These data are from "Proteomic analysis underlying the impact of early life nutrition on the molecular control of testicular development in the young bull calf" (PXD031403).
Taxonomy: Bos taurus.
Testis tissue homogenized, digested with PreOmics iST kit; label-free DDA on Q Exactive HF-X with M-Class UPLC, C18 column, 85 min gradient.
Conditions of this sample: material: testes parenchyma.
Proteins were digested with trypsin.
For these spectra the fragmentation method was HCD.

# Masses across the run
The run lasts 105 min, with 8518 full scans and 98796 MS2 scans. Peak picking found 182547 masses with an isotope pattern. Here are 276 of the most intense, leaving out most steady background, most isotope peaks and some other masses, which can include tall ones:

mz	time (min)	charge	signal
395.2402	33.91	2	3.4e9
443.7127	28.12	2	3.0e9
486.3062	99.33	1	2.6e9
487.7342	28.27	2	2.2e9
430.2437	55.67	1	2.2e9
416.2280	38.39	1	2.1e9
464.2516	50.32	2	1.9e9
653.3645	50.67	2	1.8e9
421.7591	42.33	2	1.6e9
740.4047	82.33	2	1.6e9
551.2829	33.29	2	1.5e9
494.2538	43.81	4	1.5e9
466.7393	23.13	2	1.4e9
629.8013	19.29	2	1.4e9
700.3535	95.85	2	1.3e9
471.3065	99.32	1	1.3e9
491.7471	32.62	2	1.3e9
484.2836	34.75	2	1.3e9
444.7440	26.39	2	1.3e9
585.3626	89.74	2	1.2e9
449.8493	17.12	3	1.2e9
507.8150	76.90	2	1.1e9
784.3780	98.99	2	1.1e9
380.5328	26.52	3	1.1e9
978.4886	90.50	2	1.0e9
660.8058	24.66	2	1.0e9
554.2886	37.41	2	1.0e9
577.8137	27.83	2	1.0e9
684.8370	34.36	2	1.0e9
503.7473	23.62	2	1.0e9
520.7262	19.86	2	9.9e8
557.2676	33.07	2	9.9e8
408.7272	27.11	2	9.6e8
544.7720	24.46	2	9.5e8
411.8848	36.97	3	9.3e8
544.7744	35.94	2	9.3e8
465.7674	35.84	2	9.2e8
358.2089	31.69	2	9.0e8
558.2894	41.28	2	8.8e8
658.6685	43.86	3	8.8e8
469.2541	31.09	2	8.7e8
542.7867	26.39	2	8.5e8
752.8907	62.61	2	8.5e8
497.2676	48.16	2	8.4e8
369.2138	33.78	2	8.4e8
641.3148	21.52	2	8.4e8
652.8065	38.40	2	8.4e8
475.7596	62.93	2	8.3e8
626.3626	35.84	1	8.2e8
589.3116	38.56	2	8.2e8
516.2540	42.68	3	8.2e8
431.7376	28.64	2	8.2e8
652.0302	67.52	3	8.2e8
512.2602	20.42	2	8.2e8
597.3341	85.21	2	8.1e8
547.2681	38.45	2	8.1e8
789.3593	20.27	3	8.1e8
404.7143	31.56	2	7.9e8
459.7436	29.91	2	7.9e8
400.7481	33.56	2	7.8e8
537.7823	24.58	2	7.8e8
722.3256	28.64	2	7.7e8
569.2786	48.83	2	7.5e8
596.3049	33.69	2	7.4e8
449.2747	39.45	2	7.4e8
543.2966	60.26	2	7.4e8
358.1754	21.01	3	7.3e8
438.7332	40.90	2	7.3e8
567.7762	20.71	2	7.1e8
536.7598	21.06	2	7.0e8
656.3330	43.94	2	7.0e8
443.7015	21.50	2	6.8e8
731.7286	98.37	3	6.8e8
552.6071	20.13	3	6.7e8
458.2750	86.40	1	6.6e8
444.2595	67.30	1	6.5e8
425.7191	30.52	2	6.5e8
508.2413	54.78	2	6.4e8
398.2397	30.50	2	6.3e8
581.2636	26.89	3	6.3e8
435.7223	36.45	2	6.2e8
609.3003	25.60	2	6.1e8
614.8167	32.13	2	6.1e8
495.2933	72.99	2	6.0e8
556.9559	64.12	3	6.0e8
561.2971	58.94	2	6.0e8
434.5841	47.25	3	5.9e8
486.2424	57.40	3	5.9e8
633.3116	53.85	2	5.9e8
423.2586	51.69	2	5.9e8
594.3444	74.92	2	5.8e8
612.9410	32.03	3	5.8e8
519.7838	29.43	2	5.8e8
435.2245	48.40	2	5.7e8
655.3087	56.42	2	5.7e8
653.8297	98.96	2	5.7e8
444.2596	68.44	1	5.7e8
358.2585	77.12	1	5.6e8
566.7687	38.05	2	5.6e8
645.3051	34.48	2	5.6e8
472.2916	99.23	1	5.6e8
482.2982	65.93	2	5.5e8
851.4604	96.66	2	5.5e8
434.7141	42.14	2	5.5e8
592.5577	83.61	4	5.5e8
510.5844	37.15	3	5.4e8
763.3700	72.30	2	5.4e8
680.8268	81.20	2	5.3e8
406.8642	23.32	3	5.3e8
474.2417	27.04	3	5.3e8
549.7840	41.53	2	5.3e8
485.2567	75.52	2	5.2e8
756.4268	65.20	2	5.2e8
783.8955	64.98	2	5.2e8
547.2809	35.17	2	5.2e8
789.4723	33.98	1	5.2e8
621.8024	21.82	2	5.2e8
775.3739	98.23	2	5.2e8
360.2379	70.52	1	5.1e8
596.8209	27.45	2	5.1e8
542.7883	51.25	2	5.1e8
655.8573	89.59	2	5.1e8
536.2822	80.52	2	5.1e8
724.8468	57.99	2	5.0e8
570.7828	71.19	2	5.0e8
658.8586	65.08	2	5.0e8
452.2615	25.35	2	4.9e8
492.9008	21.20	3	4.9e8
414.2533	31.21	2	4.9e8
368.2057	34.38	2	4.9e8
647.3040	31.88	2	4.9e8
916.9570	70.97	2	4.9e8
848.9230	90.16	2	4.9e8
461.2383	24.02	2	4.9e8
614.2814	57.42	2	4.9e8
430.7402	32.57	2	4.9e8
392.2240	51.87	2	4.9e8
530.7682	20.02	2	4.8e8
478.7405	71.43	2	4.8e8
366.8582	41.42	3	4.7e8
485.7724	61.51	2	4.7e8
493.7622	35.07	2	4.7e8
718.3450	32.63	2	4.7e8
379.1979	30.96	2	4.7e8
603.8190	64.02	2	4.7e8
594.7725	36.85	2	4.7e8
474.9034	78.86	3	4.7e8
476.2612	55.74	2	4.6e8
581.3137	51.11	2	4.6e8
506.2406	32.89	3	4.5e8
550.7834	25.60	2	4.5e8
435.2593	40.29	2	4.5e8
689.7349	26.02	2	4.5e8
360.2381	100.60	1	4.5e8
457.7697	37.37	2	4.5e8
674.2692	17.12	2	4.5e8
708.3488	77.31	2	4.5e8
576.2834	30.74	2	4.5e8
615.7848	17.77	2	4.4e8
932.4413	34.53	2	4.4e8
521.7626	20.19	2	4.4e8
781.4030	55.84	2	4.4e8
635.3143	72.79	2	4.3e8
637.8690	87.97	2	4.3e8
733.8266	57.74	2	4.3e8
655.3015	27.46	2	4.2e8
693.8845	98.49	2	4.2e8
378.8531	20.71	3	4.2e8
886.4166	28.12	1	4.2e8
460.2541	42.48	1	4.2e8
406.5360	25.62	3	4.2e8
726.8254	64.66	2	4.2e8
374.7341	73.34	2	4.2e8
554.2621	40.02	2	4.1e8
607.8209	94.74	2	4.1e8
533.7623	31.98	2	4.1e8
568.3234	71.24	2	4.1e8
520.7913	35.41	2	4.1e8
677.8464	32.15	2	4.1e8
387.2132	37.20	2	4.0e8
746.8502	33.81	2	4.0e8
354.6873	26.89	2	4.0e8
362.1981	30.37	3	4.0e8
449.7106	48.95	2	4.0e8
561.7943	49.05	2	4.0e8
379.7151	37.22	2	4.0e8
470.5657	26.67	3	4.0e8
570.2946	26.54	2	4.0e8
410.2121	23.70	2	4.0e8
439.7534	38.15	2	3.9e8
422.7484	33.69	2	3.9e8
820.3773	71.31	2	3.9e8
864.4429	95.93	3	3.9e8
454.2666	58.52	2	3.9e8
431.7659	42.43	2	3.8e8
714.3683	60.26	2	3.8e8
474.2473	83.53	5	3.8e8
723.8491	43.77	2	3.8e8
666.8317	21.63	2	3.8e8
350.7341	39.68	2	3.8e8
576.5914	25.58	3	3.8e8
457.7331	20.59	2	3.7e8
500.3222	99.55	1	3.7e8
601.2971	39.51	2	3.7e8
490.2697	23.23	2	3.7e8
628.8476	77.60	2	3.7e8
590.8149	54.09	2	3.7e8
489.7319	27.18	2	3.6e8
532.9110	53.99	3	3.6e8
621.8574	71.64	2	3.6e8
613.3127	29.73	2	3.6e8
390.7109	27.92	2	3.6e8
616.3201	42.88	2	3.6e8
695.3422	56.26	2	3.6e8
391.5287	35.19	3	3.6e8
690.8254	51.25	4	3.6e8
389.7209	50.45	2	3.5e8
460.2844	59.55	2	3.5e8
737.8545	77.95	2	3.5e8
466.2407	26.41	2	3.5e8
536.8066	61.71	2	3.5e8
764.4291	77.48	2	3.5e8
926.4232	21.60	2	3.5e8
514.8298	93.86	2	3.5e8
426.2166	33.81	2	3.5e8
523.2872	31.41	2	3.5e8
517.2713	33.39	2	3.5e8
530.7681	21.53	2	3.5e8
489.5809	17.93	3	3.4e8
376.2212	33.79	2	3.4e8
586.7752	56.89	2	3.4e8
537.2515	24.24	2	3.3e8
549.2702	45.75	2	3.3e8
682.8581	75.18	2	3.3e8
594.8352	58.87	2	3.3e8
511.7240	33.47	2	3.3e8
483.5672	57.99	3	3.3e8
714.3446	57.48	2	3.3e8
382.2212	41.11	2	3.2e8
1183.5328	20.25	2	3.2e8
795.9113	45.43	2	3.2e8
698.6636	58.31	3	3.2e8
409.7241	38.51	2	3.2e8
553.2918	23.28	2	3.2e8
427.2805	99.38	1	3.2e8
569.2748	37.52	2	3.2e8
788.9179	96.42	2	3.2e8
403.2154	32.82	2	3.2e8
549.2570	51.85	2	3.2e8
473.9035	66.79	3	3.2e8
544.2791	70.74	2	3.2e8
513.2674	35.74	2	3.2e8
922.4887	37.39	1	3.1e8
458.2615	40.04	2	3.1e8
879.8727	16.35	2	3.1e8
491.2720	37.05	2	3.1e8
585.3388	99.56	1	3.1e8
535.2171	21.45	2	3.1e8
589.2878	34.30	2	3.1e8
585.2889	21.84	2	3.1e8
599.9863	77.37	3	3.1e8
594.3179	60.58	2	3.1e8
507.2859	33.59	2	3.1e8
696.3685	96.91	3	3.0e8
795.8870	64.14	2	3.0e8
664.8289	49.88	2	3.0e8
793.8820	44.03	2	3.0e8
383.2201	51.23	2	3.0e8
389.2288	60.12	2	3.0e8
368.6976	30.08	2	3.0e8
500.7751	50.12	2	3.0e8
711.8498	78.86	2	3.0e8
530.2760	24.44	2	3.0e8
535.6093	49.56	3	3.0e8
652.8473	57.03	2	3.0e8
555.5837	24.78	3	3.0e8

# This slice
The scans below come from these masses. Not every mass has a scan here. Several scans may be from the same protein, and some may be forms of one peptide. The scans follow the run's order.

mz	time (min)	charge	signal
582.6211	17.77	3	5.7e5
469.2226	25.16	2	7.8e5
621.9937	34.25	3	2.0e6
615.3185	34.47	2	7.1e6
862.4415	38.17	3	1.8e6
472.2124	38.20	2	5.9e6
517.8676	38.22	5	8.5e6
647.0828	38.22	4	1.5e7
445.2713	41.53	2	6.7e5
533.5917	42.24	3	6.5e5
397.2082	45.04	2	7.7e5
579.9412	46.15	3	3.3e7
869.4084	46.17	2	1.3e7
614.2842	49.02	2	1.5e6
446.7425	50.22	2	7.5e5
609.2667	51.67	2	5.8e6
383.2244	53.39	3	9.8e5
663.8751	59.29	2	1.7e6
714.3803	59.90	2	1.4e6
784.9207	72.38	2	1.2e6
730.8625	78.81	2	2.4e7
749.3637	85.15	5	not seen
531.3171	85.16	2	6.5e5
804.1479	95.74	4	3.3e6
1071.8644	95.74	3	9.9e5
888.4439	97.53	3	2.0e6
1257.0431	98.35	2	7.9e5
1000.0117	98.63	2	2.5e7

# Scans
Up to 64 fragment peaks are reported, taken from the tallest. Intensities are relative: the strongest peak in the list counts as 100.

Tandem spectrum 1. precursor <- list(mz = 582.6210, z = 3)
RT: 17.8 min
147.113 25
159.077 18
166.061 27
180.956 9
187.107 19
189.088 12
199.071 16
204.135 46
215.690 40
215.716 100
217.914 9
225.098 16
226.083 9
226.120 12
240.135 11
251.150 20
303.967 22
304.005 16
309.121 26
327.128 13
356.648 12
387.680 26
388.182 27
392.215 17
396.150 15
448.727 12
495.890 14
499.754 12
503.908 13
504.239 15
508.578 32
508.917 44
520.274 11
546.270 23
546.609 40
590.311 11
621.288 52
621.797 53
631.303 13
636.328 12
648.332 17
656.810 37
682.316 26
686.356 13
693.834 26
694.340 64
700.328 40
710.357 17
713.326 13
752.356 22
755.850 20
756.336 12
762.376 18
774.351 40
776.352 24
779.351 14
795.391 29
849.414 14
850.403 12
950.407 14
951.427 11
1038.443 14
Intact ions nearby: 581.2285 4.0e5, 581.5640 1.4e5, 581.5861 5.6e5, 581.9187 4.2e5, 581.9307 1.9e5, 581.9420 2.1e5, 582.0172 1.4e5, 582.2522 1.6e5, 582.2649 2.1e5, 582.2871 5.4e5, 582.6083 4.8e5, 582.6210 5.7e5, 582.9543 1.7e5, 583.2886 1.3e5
Peak assignments: 147.113: y1; 392.215: y4; 448.727: b8++; 520.274: y5; 631.303: y6-NH3; 648.332: y6; 682.316: b6; 762.376: y7; 849.414: y8
Leading candidate: VTNHTELTSNQQSASK at M+1
Conf.: good, 90%
Next best: none close

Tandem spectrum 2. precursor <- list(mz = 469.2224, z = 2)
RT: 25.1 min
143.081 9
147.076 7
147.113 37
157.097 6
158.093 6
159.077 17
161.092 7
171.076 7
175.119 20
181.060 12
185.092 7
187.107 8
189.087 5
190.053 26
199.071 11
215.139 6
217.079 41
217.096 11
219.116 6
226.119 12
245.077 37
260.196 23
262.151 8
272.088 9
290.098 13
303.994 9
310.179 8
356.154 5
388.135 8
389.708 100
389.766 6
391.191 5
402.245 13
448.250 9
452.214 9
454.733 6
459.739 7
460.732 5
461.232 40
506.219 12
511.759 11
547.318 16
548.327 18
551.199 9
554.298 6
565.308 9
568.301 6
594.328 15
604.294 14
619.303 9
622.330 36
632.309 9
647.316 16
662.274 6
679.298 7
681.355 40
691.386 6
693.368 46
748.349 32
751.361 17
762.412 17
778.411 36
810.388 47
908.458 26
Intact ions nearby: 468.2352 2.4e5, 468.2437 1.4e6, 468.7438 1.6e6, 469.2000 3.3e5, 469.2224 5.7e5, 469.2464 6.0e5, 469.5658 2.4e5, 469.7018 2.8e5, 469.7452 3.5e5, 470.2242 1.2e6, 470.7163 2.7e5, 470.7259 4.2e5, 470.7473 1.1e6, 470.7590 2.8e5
Peak assignments: 158.093: y1-NH3; 175.119: y1; 217.079: a2; 245.077: b2; 402.245: y3; 565.308: y4; 622.330: y5; 693.368: y6
Leading candidate: DEAGYINR
Conf.: firm, 99%
Next best: none close

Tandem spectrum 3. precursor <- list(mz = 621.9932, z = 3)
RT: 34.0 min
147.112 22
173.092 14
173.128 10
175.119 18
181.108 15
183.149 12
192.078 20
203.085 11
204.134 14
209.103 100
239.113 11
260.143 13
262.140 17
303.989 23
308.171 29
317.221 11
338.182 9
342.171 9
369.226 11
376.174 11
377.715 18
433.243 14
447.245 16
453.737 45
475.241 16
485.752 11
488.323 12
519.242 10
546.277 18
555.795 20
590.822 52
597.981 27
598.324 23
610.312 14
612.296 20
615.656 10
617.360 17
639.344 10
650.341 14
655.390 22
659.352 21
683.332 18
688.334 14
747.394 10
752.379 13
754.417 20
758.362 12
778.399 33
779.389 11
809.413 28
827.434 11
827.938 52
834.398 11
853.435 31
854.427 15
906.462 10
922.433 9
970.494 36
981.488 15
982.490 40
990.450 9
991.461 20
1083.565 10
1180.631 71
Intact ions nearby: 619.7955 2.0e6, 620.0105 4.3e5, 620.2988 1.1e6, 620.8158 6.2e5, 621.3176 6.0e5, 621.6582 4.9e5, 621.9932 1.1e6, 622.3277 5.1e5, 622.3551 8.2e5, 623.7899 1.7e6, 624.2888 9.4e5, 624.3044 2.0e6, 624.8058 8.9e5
Peak assignments: 175.119: y1; 181.108: a2; 209.103: b2; 239.113: int TH; 308.171: b3; 338.182: int HVT; 342.171: b6++; 376.174: int THH; 377.715: y6++; 447.245: b8++; 475.241: int HVTH; 485.752: y8++; 488.323: y4; 546.277: b5; 590.822: y10++; 597.981: y15+++; 615.656: precursor-H2O+++; 617.360: y5; 650.341: y11-H2O++; 659.352: y11++; 683.332: b6; 688.334: b12++; 754.417: y6; 778.399: y13++; 779.389: b14-H2O++; 827.938: y14++; 970.494: y8; 1083.565: y9; 1180.631: y10
Leading candidate: AHVTHHPISEHEVTLR at M+1
Conf.: firm, 99%
Next best: none close

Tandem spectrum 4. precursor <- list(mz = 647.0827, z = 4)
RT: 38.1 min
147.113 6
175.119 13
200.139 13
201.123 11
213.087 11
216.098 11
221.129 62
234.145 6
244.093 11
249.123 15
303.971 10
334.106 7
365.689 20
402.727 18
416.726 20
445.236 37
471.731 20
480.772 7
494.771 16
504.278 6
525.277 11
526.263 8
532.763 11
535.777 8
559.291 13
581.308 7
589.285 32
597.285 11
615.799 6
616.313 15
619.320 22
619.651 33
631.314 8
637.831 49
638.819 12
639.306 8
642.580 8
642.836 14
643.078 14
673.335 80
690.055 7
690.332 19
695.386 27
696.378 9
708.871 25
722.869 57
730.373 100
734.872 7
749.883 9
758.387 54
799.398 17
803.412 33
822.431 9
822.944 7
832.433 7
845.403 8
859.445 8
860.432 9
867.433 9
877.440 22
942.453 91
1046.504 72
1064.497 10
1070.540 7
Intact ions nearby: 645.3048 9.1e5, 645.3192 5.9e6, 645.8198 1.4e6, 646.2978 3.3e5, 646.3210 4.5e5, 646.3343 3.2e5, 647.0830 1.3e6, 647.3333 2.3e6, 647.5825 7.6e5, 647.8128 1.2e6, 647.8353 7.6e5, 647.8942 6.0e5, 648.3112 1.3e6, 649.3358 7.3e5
Peak assignments: 175.119: y1; 200.139: int AK; 201.123: int VT; 213.087: int PD; 244.093: int EGG; 365.689: y6++; 416.726: b8++; 445.236: b9++; 471.731: y8++; 494.771: b10++; 504.278: y4; 525.277: b5; 535.777: y9++; 559.291: b11++; 616.313: b13++; 619.320: b19+++; 619.651: b19+++ isotope; 642.580: precursor-H2O++++; 642.836: precursor-H2O++++ isotope; 673.335: b14++; 695.386: b7; 722.869: b15++; 730.373: y6; 734.872: y14++; 758.387: b16++; 799.398: y15++; 822.431: b17++; 845.403: y7; 877.440: y17++; 942.453: y8; 1070.540: y9
Leading candidate: ARAPELGHGVEGGNVAKPDPEVTER
Conf.: firm, 99%
Next best: none close

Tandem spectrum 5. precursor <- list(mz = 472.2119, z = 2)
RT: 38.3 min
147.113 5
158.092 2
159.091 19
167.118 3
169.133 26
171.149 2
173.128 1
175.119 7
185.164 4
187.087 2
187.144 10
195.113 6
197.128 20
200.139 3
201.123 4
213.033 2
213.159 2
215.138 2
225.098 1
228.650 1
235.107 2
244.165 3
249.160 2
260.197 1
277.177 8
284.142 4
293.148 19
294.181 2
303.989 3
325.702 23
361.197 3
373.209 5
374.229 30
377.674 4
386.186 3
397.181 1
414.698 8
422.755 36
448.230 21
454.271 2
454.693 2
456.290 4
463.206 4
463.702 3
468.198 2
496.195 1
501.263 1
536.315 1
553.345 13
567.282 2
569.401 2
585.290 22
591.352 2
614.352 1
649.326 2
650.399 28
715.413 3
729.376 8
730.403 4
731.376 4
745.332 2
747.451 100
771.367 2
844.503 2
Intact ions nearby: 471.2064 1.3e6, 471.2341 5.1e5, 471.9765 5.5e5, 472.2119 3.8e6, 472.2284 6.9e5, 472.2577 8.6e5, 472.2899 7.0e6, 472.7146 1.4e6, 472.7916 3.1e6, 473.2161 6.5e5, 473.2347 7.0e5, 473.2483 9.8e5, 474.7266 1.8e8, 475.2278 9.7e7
Peak assignments: 158.092: y1-NH3; 159.091: imm. W; 175.119: y1; 284.142: y4-H2O++; 293.148: y4++; 361.197: y2; 377.674: y5-NH3++; 386.186: y5++; 414.698: y6++; 448.230: y3; 463.206: precursor-H2O++; 463.702: precursor-NH3++; 468.198: a4; 496.195: b4; 567.282: y4-H2O; 585.290: y4; 771.367: y5
Leading candidate: DGWHSWR
Conf.: firm, 99%
Next best: none close
Probable co-eluting peptide: VPPPPPIAR, 2+, precursor 472.29. Ions: 197.128: b2; 294.181: b3; 456.290: y4; 553.345: y5; 650.399: y6; 747.451: y7; 844.503: y8

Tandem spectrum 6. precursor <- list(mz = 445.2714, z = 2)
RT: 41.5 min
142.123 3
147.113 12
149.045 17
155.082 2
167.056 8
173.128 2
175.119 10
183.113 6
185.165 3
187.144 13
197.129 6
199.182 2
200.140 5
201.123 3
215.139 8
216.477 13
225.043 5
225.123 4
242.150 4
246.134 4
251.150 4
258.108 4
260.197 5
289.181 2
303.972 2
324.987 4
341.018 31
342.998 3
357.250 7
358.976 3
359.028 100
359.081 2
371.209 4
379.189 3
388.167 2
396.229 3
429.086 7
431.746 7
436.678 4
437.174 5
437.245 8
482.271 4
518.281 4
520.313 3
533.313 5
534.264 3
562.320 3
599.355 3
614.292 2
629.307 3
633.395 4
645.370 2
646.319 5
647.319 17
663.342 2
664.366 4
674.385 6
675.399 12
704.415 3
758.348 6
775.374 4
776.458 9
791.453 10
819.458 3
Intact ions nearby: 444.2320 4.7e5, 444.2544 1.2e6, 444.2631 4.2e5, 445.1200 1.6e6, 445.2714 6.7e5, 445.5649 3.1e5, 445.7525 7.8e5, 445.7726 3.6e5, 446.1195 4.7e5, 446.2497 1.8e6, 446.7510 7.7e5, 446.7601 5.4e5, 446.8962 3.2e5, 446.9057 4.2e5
Peak assignments: 147.113: y1; 187.144: a2; 197.129: b2-H2O; 215.139: b2; 225.123: y4++; 562.320: y5; 675.399: y6; 776.458: y7
Leading candidate: ITLLQSSK
Conf.: good, 90%
Next best: none close

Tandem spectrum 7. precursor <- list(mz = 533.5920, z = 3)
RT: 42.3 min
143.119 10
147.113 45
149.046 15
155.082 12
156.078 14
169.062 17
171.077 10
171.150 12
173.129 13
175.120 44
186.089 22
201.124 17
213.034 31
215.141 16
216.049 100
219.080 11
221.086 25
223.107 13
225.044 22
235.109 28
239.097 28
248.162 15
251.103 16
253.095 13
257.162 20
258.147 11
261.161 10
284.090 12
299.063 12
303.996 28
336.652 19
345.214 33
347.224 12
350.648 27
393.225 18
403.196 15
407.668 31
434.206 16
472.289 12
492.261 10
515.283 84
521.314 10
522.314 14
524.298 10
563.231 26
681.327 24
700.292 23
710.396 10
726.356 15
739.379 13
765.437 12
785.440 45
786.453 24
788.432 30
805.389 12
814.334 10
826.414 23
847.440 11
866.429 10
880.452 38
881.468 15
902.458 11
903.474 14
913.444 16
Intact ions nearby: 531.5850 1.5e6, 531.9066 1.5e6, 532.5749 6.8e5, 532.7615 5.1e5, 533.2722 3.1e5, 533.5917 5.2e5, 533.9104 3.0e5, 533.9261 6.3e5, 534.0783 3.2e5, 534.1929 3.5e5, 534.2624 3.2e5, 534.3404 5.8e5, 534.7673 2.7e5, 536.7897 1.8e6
Peak assignments: 147.113: y1; 248.162: y2; 253.095: b2; 345.214: y3; 350.648: b5++; 393.225: y7++; 407.668: b6++; 563.231: b4; 700.292: b5; 785.440: y7; 814.334: b6; 881.468: y8-H2O
Leading candidate: HN(+0.98)FYHNPELTPTK
Conf.: firm, 98%
Next best: none close

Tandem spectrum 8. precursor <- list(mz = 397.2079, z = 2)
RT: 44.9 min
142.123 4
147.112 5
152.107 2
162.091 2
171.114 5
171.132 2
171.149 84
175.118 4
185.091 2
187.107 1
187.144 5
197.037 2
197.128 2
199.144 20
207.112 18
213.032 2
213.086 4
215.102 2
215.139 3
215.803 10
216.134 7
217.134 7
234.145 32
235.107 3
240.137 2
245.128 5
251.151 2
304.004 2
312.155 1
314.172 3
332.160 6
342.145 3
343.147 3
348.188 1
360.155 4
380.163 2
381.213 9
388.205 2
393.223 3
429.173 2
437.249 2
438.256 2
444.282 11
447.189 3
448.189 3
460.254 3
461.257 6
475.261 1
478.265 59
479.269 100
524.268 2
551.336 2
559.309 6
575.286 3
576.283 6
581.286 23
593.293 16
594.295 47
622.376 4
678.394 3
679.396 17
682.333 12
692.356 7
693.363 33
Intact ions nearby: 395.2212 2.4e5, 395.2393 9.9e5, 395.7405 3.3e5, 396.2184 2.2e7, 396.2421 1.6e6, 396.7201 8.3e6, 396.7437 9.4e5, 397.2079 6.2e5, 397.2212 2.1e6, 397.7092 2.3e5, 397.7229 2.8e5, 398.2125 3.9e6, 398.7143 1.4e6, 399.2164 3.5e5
Peak assignments: 147.112: y1; 207.112: a2; 216.134: y2-H2O; 234.145: y2; 235.107: b2; 388.205: precursor-H2O++; 429.173: b4-H2O; 444.282: y4; 447.189: b4; 559.309: y5
Leading candidate: SFDPLSK
Conf.: good, 90%
Next best: none close
Probable co-eluting peptide: VVDPFSK, 2+, precursor 396.22. Ions: 199.144: b2; 314.172: b3; 381.213: y3; 478.265: y4; 593.293: y5; 692.356: y6

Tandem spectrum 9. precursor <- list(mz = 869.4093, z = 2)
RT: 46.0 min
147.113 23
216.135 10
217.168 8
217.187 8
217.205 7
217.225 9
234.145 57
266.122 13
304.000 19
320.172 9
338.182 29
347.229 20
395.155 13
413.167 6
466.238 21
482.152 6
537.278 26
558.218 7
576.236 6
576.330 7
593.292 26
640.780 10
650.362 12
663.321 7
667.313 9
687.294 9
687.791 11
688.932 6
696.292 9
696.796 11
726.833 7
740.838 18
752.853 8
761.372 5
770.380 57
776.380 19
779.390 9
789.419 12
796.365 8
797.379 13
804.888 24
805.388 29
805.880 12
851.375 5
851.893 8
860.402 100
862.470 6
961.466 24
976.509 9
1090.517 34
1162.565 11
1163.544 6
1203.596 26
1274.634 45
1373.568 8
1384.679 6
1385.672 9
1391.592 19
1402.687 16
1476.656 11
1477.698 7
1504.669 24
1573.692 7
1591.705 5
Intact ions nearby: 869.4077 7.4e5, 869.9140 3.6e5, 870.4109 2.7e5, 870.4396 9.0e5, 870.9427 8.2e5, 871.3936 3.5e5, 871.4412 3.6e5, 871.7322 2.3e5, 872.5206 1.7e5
Peak assignments: 147.113: y1; 216.135: y2-H2O; 234.145: y2; 347.229: y3; 395.155: b4-H2O; 413.167: b4; 558.218: b5-H2O; 576.236: b5; 576.330: y5; 663.321: y10++; 687.294: b11-H2O++; 687.791: b11-NH3++; 696.292: b11++; 696.796: b11++ isotope; 752.853: b12++; 776.380: y12++; 796.365: b13++; 804.888: y13++; 805.388: y13++ isotope; 860.402: precursor-H2O++; 976.509: y8; 1373.568: b11-H2O; 1391.592: b11; 1504.669: b12; 1573.692: b13-H2O; 1591.705: b13
Leading candidate: EGPEYWDRETQISK
Conf.: firm, 99%
Next best: none close

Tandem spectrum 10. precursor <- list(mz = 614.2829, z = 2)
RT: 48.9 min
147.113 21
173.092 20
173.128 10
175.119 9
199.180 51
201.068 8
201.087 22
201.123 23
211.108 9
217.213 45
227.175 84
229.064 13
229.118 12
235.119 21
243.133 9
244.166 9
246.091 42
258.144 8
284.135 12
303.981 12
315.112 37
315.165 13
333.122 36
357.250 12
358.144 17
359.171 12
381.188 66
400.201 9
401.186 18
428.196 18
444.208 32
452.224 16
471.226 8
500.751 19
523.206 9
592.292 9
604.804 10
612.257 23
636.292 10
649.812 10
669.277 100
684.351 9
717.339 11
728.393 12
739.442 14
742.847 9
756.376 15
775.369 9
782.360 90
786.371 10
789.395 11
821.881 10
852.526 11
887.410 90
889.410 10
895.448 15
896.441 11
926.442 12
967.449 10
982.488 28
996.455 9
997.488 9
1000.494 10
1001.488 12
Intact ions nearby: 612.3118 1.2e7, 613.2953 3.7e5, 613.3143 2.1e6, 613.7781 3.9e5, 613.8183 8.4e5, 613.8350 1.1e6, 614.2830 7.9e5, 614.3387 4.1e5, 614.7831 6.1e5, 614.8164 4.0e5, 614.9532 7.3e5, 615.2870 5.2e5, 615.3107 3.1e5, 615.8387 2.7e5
Peak assignments: 229.064: b2-NH3; 246.091: b2; 284.135: y2; 315.112: b3-H2O; 315.165: int NSL; 333.122: b3; 381.188: y3; 428.196: b4-H2O; 452.224: y4; 612.257: y5; 669.277: y6; 782.360: y7; 895.448: y8
Leading candidate: MNSLLGC(+57.02)APHQ
Conf.: firm, 99%
Next best: none close

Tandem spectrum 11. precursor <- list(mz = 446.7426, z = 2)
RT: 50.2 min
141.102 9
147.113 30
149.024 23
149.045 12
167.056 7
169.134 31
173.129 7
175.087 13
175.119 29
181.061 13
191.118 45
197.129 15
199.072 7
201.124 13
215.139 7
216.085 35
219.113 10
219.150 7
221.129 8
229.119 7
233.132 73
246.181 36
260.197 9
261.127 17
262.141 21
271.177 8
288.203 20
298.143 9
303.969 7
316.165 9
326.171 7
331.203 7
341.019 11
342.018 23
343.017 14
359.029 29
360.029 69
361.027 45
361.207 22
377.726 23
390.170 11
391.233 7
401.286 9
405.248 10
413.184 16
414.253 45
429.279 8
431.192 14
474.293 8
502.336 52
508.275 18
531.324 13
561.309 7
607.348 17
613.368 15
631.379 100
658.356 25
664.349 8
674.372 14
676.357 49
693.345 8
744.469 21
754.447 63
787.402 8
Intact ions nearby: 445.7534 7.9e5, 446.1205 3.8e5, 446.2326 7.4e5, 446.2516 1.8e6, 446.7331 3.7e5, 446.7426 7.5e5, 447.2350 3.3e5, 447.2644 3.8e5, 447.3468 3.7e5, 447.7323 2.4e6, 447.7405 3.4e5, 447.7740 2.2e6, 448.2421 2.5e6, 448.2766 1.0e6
Peak assignments: 147.113: y1; 262.141: y2; 361.207: y3; 508.275: y4; 607.348: y5
Leading candidate: GDIVFVDK
Conf.: good, 90%
Next best: none close
Probable co-eluting peptide: M(+15.99)LETILR, 2+, precursor 446.25. Ions: 175.119: y1; 261.127: b2; 288.203: y2; 390.170: b3; 401.286: y3; 502.336: y4; 631.379: y5

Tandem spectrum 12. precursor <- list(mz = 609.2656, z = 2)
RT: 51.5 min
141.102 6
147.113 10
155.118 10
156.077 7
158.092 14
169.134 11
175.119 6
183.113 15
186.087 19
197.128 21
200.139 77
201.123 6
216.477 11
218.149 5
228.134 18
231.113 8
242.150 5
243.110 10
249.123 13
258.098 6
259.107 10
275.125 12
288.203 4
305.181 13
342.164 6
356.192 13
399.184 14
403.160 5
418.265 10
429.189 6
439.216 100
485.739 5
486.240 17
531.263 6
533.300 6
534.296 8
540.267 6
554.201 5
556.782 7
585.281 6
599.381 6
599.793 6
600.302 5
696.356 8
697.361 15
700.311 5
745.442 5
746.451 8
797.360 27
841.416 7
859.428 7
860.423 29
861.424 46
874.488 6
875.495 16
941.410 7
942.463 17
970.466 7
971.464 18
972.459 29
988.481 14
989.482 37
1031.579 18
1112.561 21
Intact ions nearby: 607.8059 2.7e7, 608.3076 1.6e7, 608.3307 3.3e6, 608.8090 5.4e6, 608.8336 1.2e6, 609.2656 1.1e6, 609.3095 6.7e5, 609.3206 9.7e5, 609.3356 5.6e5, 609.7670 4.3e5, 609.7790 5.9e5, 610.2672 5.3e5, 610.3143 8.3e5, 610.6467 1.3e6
Peak assignments: 156.077: y1; 249.123: a2; 259.107: b2-H2O; 399.184: y7++; 403.160: b4-H2O; 429.189: y3; 585.281: y5; 700.311: y6; 797.360: y7; 941.410: y9
Leading candidate: EFGSPDGVC(+57.02)LH
Conf.: good, 90%
Next best: none close

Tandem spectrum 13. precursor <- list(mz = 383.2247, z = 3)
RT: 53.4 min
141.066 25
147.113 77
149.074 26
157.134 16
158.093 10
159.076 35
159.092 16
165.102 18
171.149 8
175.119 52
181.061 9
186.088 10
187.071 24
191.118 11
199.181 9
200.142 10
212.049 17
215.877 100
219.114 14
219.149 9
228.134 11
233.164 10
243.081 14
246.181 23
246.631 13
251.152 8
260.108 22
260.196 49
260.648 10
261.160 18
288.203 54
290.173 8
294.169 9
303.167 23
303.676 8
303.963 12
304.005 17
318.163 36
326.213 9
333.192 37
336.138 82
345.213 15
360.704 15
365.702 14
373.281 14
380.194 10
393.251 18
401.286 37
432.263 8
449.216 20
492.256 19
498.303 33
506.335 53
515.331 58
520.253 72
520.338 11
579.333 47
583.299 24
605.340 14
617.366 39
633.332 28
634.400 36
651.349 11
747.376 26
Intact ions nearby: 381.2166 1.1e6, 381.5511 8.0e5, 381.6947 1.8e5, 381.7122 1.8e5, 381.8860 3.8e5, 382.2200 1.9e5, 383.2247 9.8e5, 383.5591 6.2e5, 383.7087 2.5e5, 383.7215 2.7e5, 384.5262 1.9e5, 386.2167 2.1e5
Peak assignments: 158.093: y1-NH3; 175.119: y1; 288.203: y2; 401.286: y3; 449.216: b3; 492.256: a4; 498.303: y4-NH3; 515.331: y4; 520.253: b4; 605.340: a5; 633.332: b5; 747.376: b6
Leading candidate: YREALNILR
Conf.: firm, 99%
Next best: none close

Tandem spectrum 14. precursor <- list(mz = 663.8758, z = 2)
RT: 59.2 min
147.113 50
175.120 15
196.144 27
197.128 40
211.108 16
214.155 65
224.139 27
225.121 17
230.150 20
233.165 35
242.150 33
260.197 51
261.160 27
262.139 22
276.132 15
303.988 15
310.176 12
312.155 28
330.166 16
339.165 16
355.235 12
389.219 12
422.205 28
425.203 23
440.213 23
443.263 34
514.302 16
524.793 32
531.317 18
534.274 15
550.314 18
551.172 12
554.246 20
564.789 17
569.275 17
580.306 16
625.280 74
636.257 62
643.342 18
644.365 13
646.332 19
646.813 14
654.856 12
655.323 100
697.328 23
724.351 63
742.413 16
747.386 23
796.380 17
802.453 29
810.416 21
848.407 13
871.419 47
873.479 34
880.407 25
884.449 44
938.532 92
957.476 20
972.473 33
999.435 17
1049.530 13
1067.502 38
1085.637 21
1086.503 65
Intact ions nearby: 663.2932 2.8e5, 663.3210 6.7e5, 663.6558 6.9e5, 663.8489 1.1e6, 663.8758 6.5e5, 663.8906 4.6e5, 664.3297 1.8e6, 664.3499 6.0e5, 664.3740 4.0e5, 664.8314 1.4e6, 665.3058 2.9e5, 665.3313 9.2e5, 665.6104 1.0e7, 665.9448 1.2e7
Peak assignments: 147.113: y1; 233.165: a2; 261.160: b2; 389.219: b3; 443.263: y5; 514.302: y6; 524.793: y11-H2O++; 643.342: y7; 742.413: y8; 938.532: y10
Leading candidate: IFQPVVEAPGAAK
Conf.: firm, 99%
Next best: none close
Probable co-eluting peptide: QLNTFVAEYDK, 2+, precursor 664.33. Ions: 242.150: b2; 262.139: y2; 425.203: y3; 554.246: y4; 625.280: y5; 724.351: y6; 871.419: y7; 972.473: y8

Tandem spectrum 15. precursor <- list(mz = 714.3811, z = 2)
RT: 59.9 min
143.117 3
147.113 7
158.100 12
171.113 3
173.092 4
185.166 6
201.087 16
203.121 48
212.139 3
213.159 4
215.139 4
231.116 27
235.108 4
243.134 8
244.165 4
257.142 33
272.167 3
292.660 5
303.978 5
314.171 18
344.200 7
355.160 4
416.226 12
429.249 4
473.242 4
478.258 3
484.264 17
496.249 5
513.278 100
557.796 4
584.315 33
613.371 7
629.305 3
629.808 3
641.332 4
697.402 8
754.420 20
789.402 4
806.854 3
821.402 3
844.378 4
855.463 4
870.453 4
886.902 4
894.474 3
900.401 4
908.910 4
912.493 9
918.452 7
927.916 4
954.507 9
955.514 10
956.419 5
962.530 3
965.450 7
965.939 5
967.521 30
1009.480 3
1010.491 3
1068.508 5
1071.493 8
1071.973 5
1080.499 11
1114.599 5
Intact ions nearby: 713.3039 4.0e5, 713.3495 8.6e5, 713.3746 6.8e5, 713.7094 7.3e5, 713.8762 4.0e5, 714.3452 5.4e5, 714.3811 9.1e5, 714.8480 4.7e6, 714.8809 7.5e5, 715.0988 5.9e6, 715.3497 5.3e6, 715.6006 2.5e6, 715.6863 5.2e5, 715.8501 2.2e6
Peak assignments: 147.113: y1; 173.092: a2; 201.087: b2; 314.171: b3; 484.264: y9++; 557.796: y10++; 613.371: y6; 967.521: y9; 1114.599: y10
Leading candidate: AELFPQEPQAAVK
Conf.: firm, 99%
Next best: none close

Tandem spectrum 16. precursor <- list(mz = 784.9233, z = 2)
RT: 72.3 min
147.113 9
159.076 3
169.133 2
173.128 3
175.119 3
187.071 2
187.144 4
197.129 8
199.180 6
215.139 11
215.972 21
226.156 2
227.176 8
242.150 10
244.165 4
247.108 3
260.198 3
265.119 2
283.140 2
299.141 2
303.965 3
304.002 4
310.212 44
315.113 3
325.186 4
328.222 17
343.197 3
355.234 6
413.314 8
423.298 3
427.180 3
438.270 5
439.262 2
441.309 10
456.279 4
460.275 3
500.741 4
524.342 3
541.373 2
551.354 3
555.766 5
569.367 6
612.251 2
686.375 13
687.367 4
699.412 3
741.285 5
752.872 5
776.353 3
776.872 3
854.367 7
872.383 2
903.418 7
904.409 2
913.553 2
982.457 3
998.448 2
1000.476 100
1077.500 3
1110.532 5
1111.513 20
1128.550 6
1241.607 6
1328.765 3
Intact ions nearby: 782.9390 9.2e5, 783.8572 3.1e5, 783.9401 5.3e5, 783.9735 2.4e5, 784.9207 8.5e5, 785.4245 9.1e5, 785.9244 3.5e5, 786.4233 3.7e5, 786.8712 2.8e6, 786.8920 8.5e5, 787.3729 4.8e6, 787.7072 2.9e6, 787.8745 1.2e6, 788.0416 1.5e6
Peak assignments: 147.113: y1; 187.144: a2; 197.129: b2-H2O; 199.180: int LL-CO; 215.139: b2; 227.176: int LL; 242.150: int LQ; 260.198: y2; 283.140: int QPG; 310.212: b3-H2O; 315.113: int PGC(+57.02); 328.222: b3; 355.234: int LLQ; 413.314: a4; 423.298: b4-H2O; 427.180: int PEAE; 441.309: b4; 456.279: int TLLQ; 460.275: y4; 500.741: y9++; 541.373: a5; 551.354: b5-H2O; 555.766: y10-H2O++; 569.367: b5; 686.375: y6; 903.418: y8; 982.457: y9-H2O; 1000.476: y9; 1110.532: y10-H2O; 1111.513: y10-NH3; 1128.550: y10; 1241.607: y11
Leading candidate: LTLLQPGC(+57.02)PEAEIK
Conf.: firm, 99%
Next best: none close

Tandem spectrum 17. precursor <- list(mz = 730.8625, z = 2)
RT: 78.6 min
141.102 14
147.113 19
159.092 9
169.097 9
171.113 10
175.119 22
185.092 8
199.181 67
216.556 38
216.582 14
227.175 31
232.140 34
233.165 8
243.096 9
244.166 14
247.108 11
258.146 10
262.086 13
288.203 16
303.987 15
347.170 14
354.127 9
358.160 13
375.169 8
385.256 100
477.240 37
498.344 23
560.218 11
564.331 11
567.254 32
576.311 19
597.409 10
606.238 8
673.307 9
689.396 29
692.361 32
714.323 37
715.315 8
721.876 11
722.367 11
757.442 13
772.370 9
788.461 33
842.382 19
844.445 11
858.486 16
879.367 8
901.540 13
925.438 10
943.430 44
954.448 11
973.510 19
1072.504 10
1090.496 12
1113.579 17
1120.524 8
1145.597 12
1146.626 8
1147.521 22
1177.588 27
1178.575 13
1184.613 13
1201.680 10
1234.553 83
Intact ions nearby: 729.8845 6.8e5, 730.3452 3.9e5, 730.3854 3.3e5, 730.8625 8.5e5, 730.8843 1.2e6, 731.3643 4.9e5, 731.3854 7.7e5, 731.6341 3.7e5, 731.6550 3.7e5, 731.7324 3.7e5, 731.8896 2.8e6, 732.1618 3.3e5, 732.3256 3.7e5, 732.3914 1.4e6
Peak assignments: 175.119: y1; 199.181: a2; 227.175: b2; 232.140: y2; 258.146: int LSG; 347.170: y3; 567.254: y5; 714.323: y6; 842.382: y7; 943.430: y8; 1090.496: y9; 1147.521: y10; 1234.553: y11
Leading candidate: LLSGFTQFGYDGR
Conf.: firm, 99%
Next best: none close

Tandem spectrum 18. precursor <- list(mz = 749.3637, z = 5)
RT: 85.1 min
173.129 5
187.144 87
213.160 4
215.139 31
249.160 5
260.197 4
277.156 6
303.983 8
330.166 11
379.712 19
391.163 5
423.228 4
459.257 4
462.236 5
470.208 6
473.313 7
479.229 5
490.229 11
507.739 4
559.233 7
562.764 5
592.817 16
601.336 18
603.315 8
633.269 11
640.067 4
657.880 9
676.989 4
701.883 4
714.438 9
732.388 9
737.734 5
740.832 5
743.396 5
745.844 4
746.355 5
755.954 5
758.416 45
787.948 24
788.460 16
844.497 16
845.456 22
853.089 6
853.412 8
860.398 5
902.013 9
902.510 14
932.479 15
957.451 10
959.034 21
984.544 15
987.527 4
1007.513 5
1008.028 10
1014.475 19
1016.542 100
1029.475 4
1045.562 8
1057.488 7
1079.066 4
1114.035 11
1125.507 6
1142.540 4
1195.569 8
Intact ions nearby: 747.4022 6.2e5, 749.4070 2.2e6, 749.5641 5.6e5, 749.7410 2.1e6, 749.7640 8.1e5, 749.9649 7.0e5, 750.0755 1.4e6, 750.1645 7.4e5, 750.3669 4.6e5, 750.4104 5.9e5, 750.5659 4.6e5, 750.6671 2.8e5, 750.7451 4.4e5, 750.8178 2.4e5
Peak assignments: 470.208: y3; 479.229: y7++; 507.739: y8++; 633.269: y4; 746.355: y5; 860.398: y6; 957.451: y7; 1014.475: y8; 1057.488: b10-H2O; 1125.507: y9-NH3; 1142.540: y9
Leading candidate: DGALC(+57.02)TEKSLGPHSC(+57.02)SANGLGLYLVQGPNLYC(+57.02)YK
Conf.: tentative, 60%
Next best: another sequence or form (tentative, 40%)

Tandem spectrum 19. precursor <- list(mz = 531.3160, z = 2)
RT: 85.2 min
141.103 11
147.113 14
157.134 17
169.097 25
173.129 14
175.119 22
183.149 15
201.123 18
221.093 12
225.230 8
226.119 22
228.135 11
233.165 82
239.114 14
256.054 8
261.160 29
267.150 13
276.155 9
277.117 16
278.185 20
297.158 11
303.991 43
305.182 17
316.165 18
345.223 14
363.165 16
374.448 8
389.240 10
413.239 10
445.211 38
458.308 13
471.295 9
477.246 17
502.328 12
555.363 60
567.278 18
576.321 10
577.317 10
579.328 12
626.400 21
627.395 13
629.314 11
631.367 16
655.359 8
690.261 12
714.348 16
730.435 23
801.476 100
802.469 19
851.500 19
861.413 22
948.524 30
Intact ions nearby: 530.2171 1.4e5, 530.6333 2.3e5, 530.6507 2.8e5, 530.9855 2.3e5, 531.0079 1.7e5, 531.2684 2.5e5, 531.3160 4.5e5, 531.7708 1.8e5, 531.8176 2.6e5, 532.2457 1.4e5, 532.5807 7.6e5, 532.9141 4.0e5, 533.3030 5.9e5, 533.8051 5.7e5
Peak assignments: 147.113: y1; 233.165: a2; 261.160: b2; 276.155: y2; 389.240: y3; 413.239: int AVEI; 502.328: y4; 631.367: y5; 730.435: y6; 801.476: y7
Leading candidate: IFAVEILEK
Conf.: firm, 99%
Next best: none close

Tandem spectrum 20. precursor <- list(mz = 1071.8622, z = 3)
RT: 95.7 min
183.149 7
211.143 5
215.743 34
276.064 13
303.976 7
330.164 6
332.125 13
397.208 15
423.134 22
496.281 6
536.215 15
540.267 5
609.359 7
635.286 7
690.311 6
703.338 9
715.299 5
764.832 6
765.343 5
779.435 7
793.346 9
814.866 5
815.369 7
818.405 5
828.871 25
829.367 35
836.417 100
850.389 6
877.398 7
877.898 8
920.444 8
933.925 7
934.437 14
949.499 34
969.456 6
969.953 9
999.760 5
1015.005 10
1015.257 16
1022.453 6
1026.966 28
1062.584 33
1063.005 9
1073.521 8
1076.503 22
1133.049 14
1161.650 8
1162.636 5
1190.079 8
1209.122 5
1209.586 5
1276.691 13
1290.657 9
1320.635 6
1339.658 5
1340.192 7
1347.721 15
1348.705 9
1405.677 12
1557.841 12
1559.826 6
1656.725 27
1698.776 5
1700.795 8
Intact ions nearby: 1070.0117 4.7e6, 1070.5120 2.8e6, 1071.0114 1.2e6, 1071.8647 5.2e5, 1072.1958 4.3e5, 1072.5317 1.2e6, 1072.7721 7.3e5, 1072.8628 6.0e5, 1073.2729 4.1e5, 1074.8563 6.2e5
Peak assignments: 183.149: int PI-CO; 211.143: int PI; 276.064: b2; 397.208: int PIAD; 423.134: b3; 496.281: int PIADV; 536.215: b4; 540.267: y4; 609.359: int PIADVI; 635.286: b5; 715.299: b12++; 764.832: b13++; 779.435: y15++; 793.346: b14++; 818.405: y8-H2O; 828.871: b15++; 829.367: b15++ isotope; 836.417: y8; 877.398: b16++; 877.898: b16++ isotope; 933.925: b17++; 949.499: y9; 969.456: b18++; 969.953: b18++ isotope; 1026.966: b19++; 1062.584: y10; 1076.503: b20++; 1133.049: b21++; 1161.650: y11; 1276.691: y12; 1339.658: y26++; 1347.721: y13; 1557.841: y15; 1656.725: b15
Leading candidate: DC(+57.02)FIVYQGHHGDVGAPIADVILPGAAYTEK
Conf.: firm, 99%
Next best: none close

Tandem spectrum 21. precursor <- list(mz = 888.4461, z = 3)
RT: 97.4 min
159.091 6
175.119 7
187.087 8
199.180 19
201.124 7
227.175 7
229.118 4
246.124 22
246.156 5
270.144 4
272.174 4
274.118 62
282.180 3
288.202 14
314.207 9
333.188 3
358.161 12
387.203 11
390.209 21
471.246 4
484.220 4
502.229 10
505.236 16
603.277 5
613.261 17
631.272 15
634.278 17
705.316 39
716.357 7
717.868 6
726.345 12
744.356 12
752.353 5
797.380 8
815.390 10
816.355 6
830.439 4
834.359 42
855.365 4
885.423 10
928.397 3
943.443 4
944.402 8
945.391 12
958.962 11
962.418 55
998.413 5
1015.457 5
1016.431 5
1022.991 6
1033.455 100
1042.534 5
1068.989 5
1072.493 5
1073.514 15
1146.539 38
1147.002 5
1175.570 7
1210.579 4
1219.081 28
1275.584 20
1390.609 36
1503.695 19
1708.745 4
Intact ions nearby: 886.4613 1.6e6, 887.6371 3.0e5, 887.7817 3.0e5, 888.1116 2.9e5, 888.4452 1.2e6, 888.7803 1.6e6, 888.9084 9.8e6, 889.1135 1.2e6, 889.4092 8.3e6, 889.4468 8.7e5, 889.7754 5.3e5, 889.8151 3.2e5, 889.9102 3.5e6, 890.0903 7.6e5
Peak assignments: 175.119: y1; 199.180: a2; 227.175: b2; 288.202: y2; 314.207: b3; 717.868: y12++; 830.439: y7; 885.423: y15++; 958.962: y16++; 1022.991: y17++; 1073.514: y18++; 1175.570: y20++; 1219.081: y21++
Leading candidate: LLSGFTQFGYDGRDYLALNEDLR
Conf.: tentative, 45%
Next best: LLSGFTQFGYDGRDYIALNEDLR (tentative, 45%)

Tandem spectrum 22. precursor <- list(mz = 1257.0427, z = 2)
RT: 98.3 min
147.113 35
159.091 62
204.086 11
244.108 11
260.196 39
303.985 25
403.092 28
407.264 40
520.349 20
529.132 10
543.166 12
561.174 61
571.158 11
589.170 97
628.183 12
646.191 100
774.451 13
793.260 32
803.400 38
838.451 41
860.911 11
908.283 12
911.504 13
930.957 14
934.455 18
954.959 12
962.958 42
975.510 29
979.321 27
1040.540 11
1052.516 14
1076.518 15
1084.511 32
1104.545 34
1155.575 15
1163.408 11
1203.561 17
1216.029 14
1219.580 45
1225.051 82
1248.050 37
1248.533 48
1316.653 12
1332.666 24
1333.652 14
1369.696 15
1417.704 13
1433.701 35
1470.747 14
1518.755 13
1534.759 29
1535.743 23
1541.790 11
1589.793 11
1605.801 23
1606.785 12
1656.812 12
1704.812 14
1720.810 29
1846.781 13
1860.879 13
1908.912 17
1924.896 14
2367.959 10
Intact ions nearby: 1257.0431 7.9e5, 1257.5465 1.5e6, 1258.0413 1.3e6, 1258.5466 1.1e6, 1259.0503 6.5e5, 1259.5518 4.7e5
Peak assignments: 147.113: y1; 159.091: imm. W; 244.108: int GW; 260.196: y2; 403.092: b4; 407.264: y3; 520.349: y4; 561.174: a5; 571.158: b5-H2O; 589.170: b5; 628.183: b6-H2O; 646.191: b6; 774.451: y7-CH4SO; 793.260: b7; 803.400: y14++; 838.451: y7; 860.911: y15++; 908.283: b8; 911.504: y8-CH4SO; 930.957: y17-CH4SO++; 934.455: y16++; 962.958: y17++; 975.510: y8; 979.321: b9; 1084.511: y19++; 1104.545: y9; 1155.575: y10-CH4SO; 1163.408: b11-H2O; 1219.580: y10; 1248.050: precursor-H2O++; 1248.533: precursor-NH3++; 1332.666: y11; 1433.701: y12; 1470.747: y13-CH4SO; 1534.759: y13; 1541.790: y14-CH4SO; 1605.801: y14; 1656.812: y15-CH4SO; 1720.810: y15; 1924.896: y17
Leading candidate: C(+39.99)SDGWGFDATTLDEHGNM(+15.99)LFLK
Conf.: fair, 70%
Next best: another sequence or form (speculative, 30%)

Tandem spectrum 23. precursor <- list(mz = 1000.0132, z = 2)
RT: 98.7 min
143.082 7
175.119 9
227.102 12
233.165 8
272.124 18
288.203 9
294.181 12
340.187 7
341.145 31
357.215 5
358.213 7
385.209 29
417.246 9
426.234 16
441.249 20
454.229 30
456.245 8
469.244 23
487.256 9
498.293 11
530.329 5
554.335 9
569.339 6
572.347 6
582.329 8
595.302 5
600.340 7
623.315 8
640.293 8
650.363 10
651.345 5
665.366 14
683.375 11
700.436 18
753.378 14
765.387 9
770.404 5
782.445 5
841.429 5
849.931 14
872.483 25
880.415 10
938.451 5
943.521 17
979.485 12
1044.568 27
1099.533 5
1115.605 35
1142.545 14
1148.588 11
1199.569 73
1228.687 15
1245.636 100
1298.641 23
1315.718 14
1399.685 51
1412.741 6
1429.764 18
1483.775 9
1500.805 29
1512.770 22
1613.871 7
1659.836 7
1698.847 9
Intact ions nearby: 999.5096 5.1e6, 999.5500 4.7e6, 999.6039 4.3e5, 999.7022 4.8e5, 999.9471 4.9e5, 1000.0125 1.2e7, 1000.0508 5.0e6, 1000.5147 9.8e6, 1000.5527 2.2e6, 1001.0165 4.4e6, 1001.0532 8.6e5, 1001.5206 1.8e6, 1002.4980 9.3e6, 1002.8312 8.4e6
Peak assignments: 175.119: y1; 227.102: b2; 340.187: b3; 358.213: int PLF; 469.244: b4-H2O; 487.256: b4; 572.347: a5; 582.329: b5-H2O; 600.340: b5; 650.363: y5; 683.375: b6-H2O; 765.387: y6; 782.445: b7-H2O; 880.415: y7; 979.485: y8; 1142.545: y9; 1199.569: y10; 1298.641: y11; 1399.685: y12; 1512.770: y13; 1659.836: y14
Leading candidate: EPLFITVGYVDDTQFVR
Conf.: firm, 99%
Next best: none close

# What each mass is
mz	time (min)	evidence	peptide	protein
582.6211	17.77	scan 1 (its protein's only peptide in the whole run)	VTNHTELTSNQQSASK at M+1	APC (rests on one peptide)
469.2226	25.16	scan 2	DEAGYINR	IFI44L
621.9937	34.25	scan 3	AHVTHHPISEHEVTLR at M+1	MHC class I antigen (A0A7T8G3W5)
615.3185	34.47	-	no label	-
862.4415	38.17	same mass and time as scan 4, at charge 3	ARAPELGHGVEGGNVAKPDPEVTER	HPX
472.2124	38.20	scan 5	DGWHSWR	HPX
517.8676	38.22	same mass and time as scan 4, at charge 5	ARAPELGHGVEGGNVAKPDPEVTER	HPX
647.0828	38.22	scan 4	ARAPELGHGVEGGNVAKPDPEVTER	HPX
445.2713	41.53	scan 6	ITLLQSSK	CTIF
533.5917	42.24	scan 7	HN(+0.98)FYHNPELTPTK	MT-ATP8
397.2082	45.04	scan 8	SFDPLSK	DIDO1
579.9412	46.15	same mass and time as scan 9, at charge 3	EGPEYWDRETQISK	MHC class I antigen (A0A7T8G3W5)
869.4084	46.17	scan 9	EGPEYWDRETQISK	MHC class I antigen (A0A7T8G3W5)
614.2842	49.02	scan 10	MNSLLGC(+57.02)APHQ	HPX
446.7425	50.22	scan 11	GDIVFVDK	SPTLC1
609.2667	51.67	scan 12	EFGSPDGVC(+57.02)LH	HPX
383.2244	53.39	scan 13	YREALNILR	MHC class I antigen (A0A7T8G3W5)
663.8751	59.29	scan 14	IFQPVVEAPGAAK	DIDO1
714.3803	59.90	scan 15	AELFPQEPQAAVK	DIDO1
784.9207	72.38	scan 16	LTLLQPGC(+57.02)PEAEIK	CTIF
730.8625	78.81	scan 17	LLSGFTQFGYDGR	MHC class I antigen (A0A7T8G3W5)
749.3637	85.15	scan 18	DGALC(+57.02)TEKSLGPHSC(+57.02)SANGLGLYLVQGPNLYC(+57.02)YK (uncertain)	HPX, if the peptide is right
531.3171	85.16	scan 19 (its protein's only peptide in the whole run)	IFAVEILEK	TDRD7 (rests on one peptide)
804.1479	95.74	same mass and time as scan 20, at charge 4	DC(+57.02)FIVYQGHHGDVGAPIADVILPGAAYTEK	NDUFS1
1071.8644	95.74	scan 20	DC(+57.02)FIVYQGHHGDVGAPIADVILPGAAYTEK	NDUFS1
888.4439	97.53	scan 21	LLSGFTQFGYDGRDYLALNEDLR (I or L uncertain)	MHC class I antigen (A0A7T8G3W5)
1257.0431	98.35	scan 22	C(+39.99)SDGWGFDATTLDEHGNM(+15.99)LFLK (uncertain)	HPX, if the peptide is right
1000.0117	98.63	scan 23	EPLFITVGYVDDTQFVR	MHC class I antigen (A0A7T8G3W5)

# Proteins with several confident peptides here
- Scans 3, 9, 13, 17, 21 and 23: 6 peptides of MHC class I antigen (A0A7T8G3W5). These scans cover residues 40-56, 76-89, 95-103, 130-152 and 208-223 of its 357 residues.
- Scans 4, 5, 10 and 12: 4 peptides of Hemopexin (HPX, Q3SZV7). These scans cover residues 27-51, 283-289, 341-351 and 447-457 of its 459 residues. Scans 18 and 22 may belong here too.
- Scans 6 and 16: 2 peptides of Cap binding complex dependent translation initiation factor (CTIF, E1BGJ9). These scans cover residues 311-324 and 340-347 of its 600 residues.
- Scans 8, 14 and 15: 3 peptides of Death-inducer obliterator 1 (DIDO1, E1BCR2). These scans cover residues 383-395, 1332-1338 and 1526-1538 of its 2196 residues.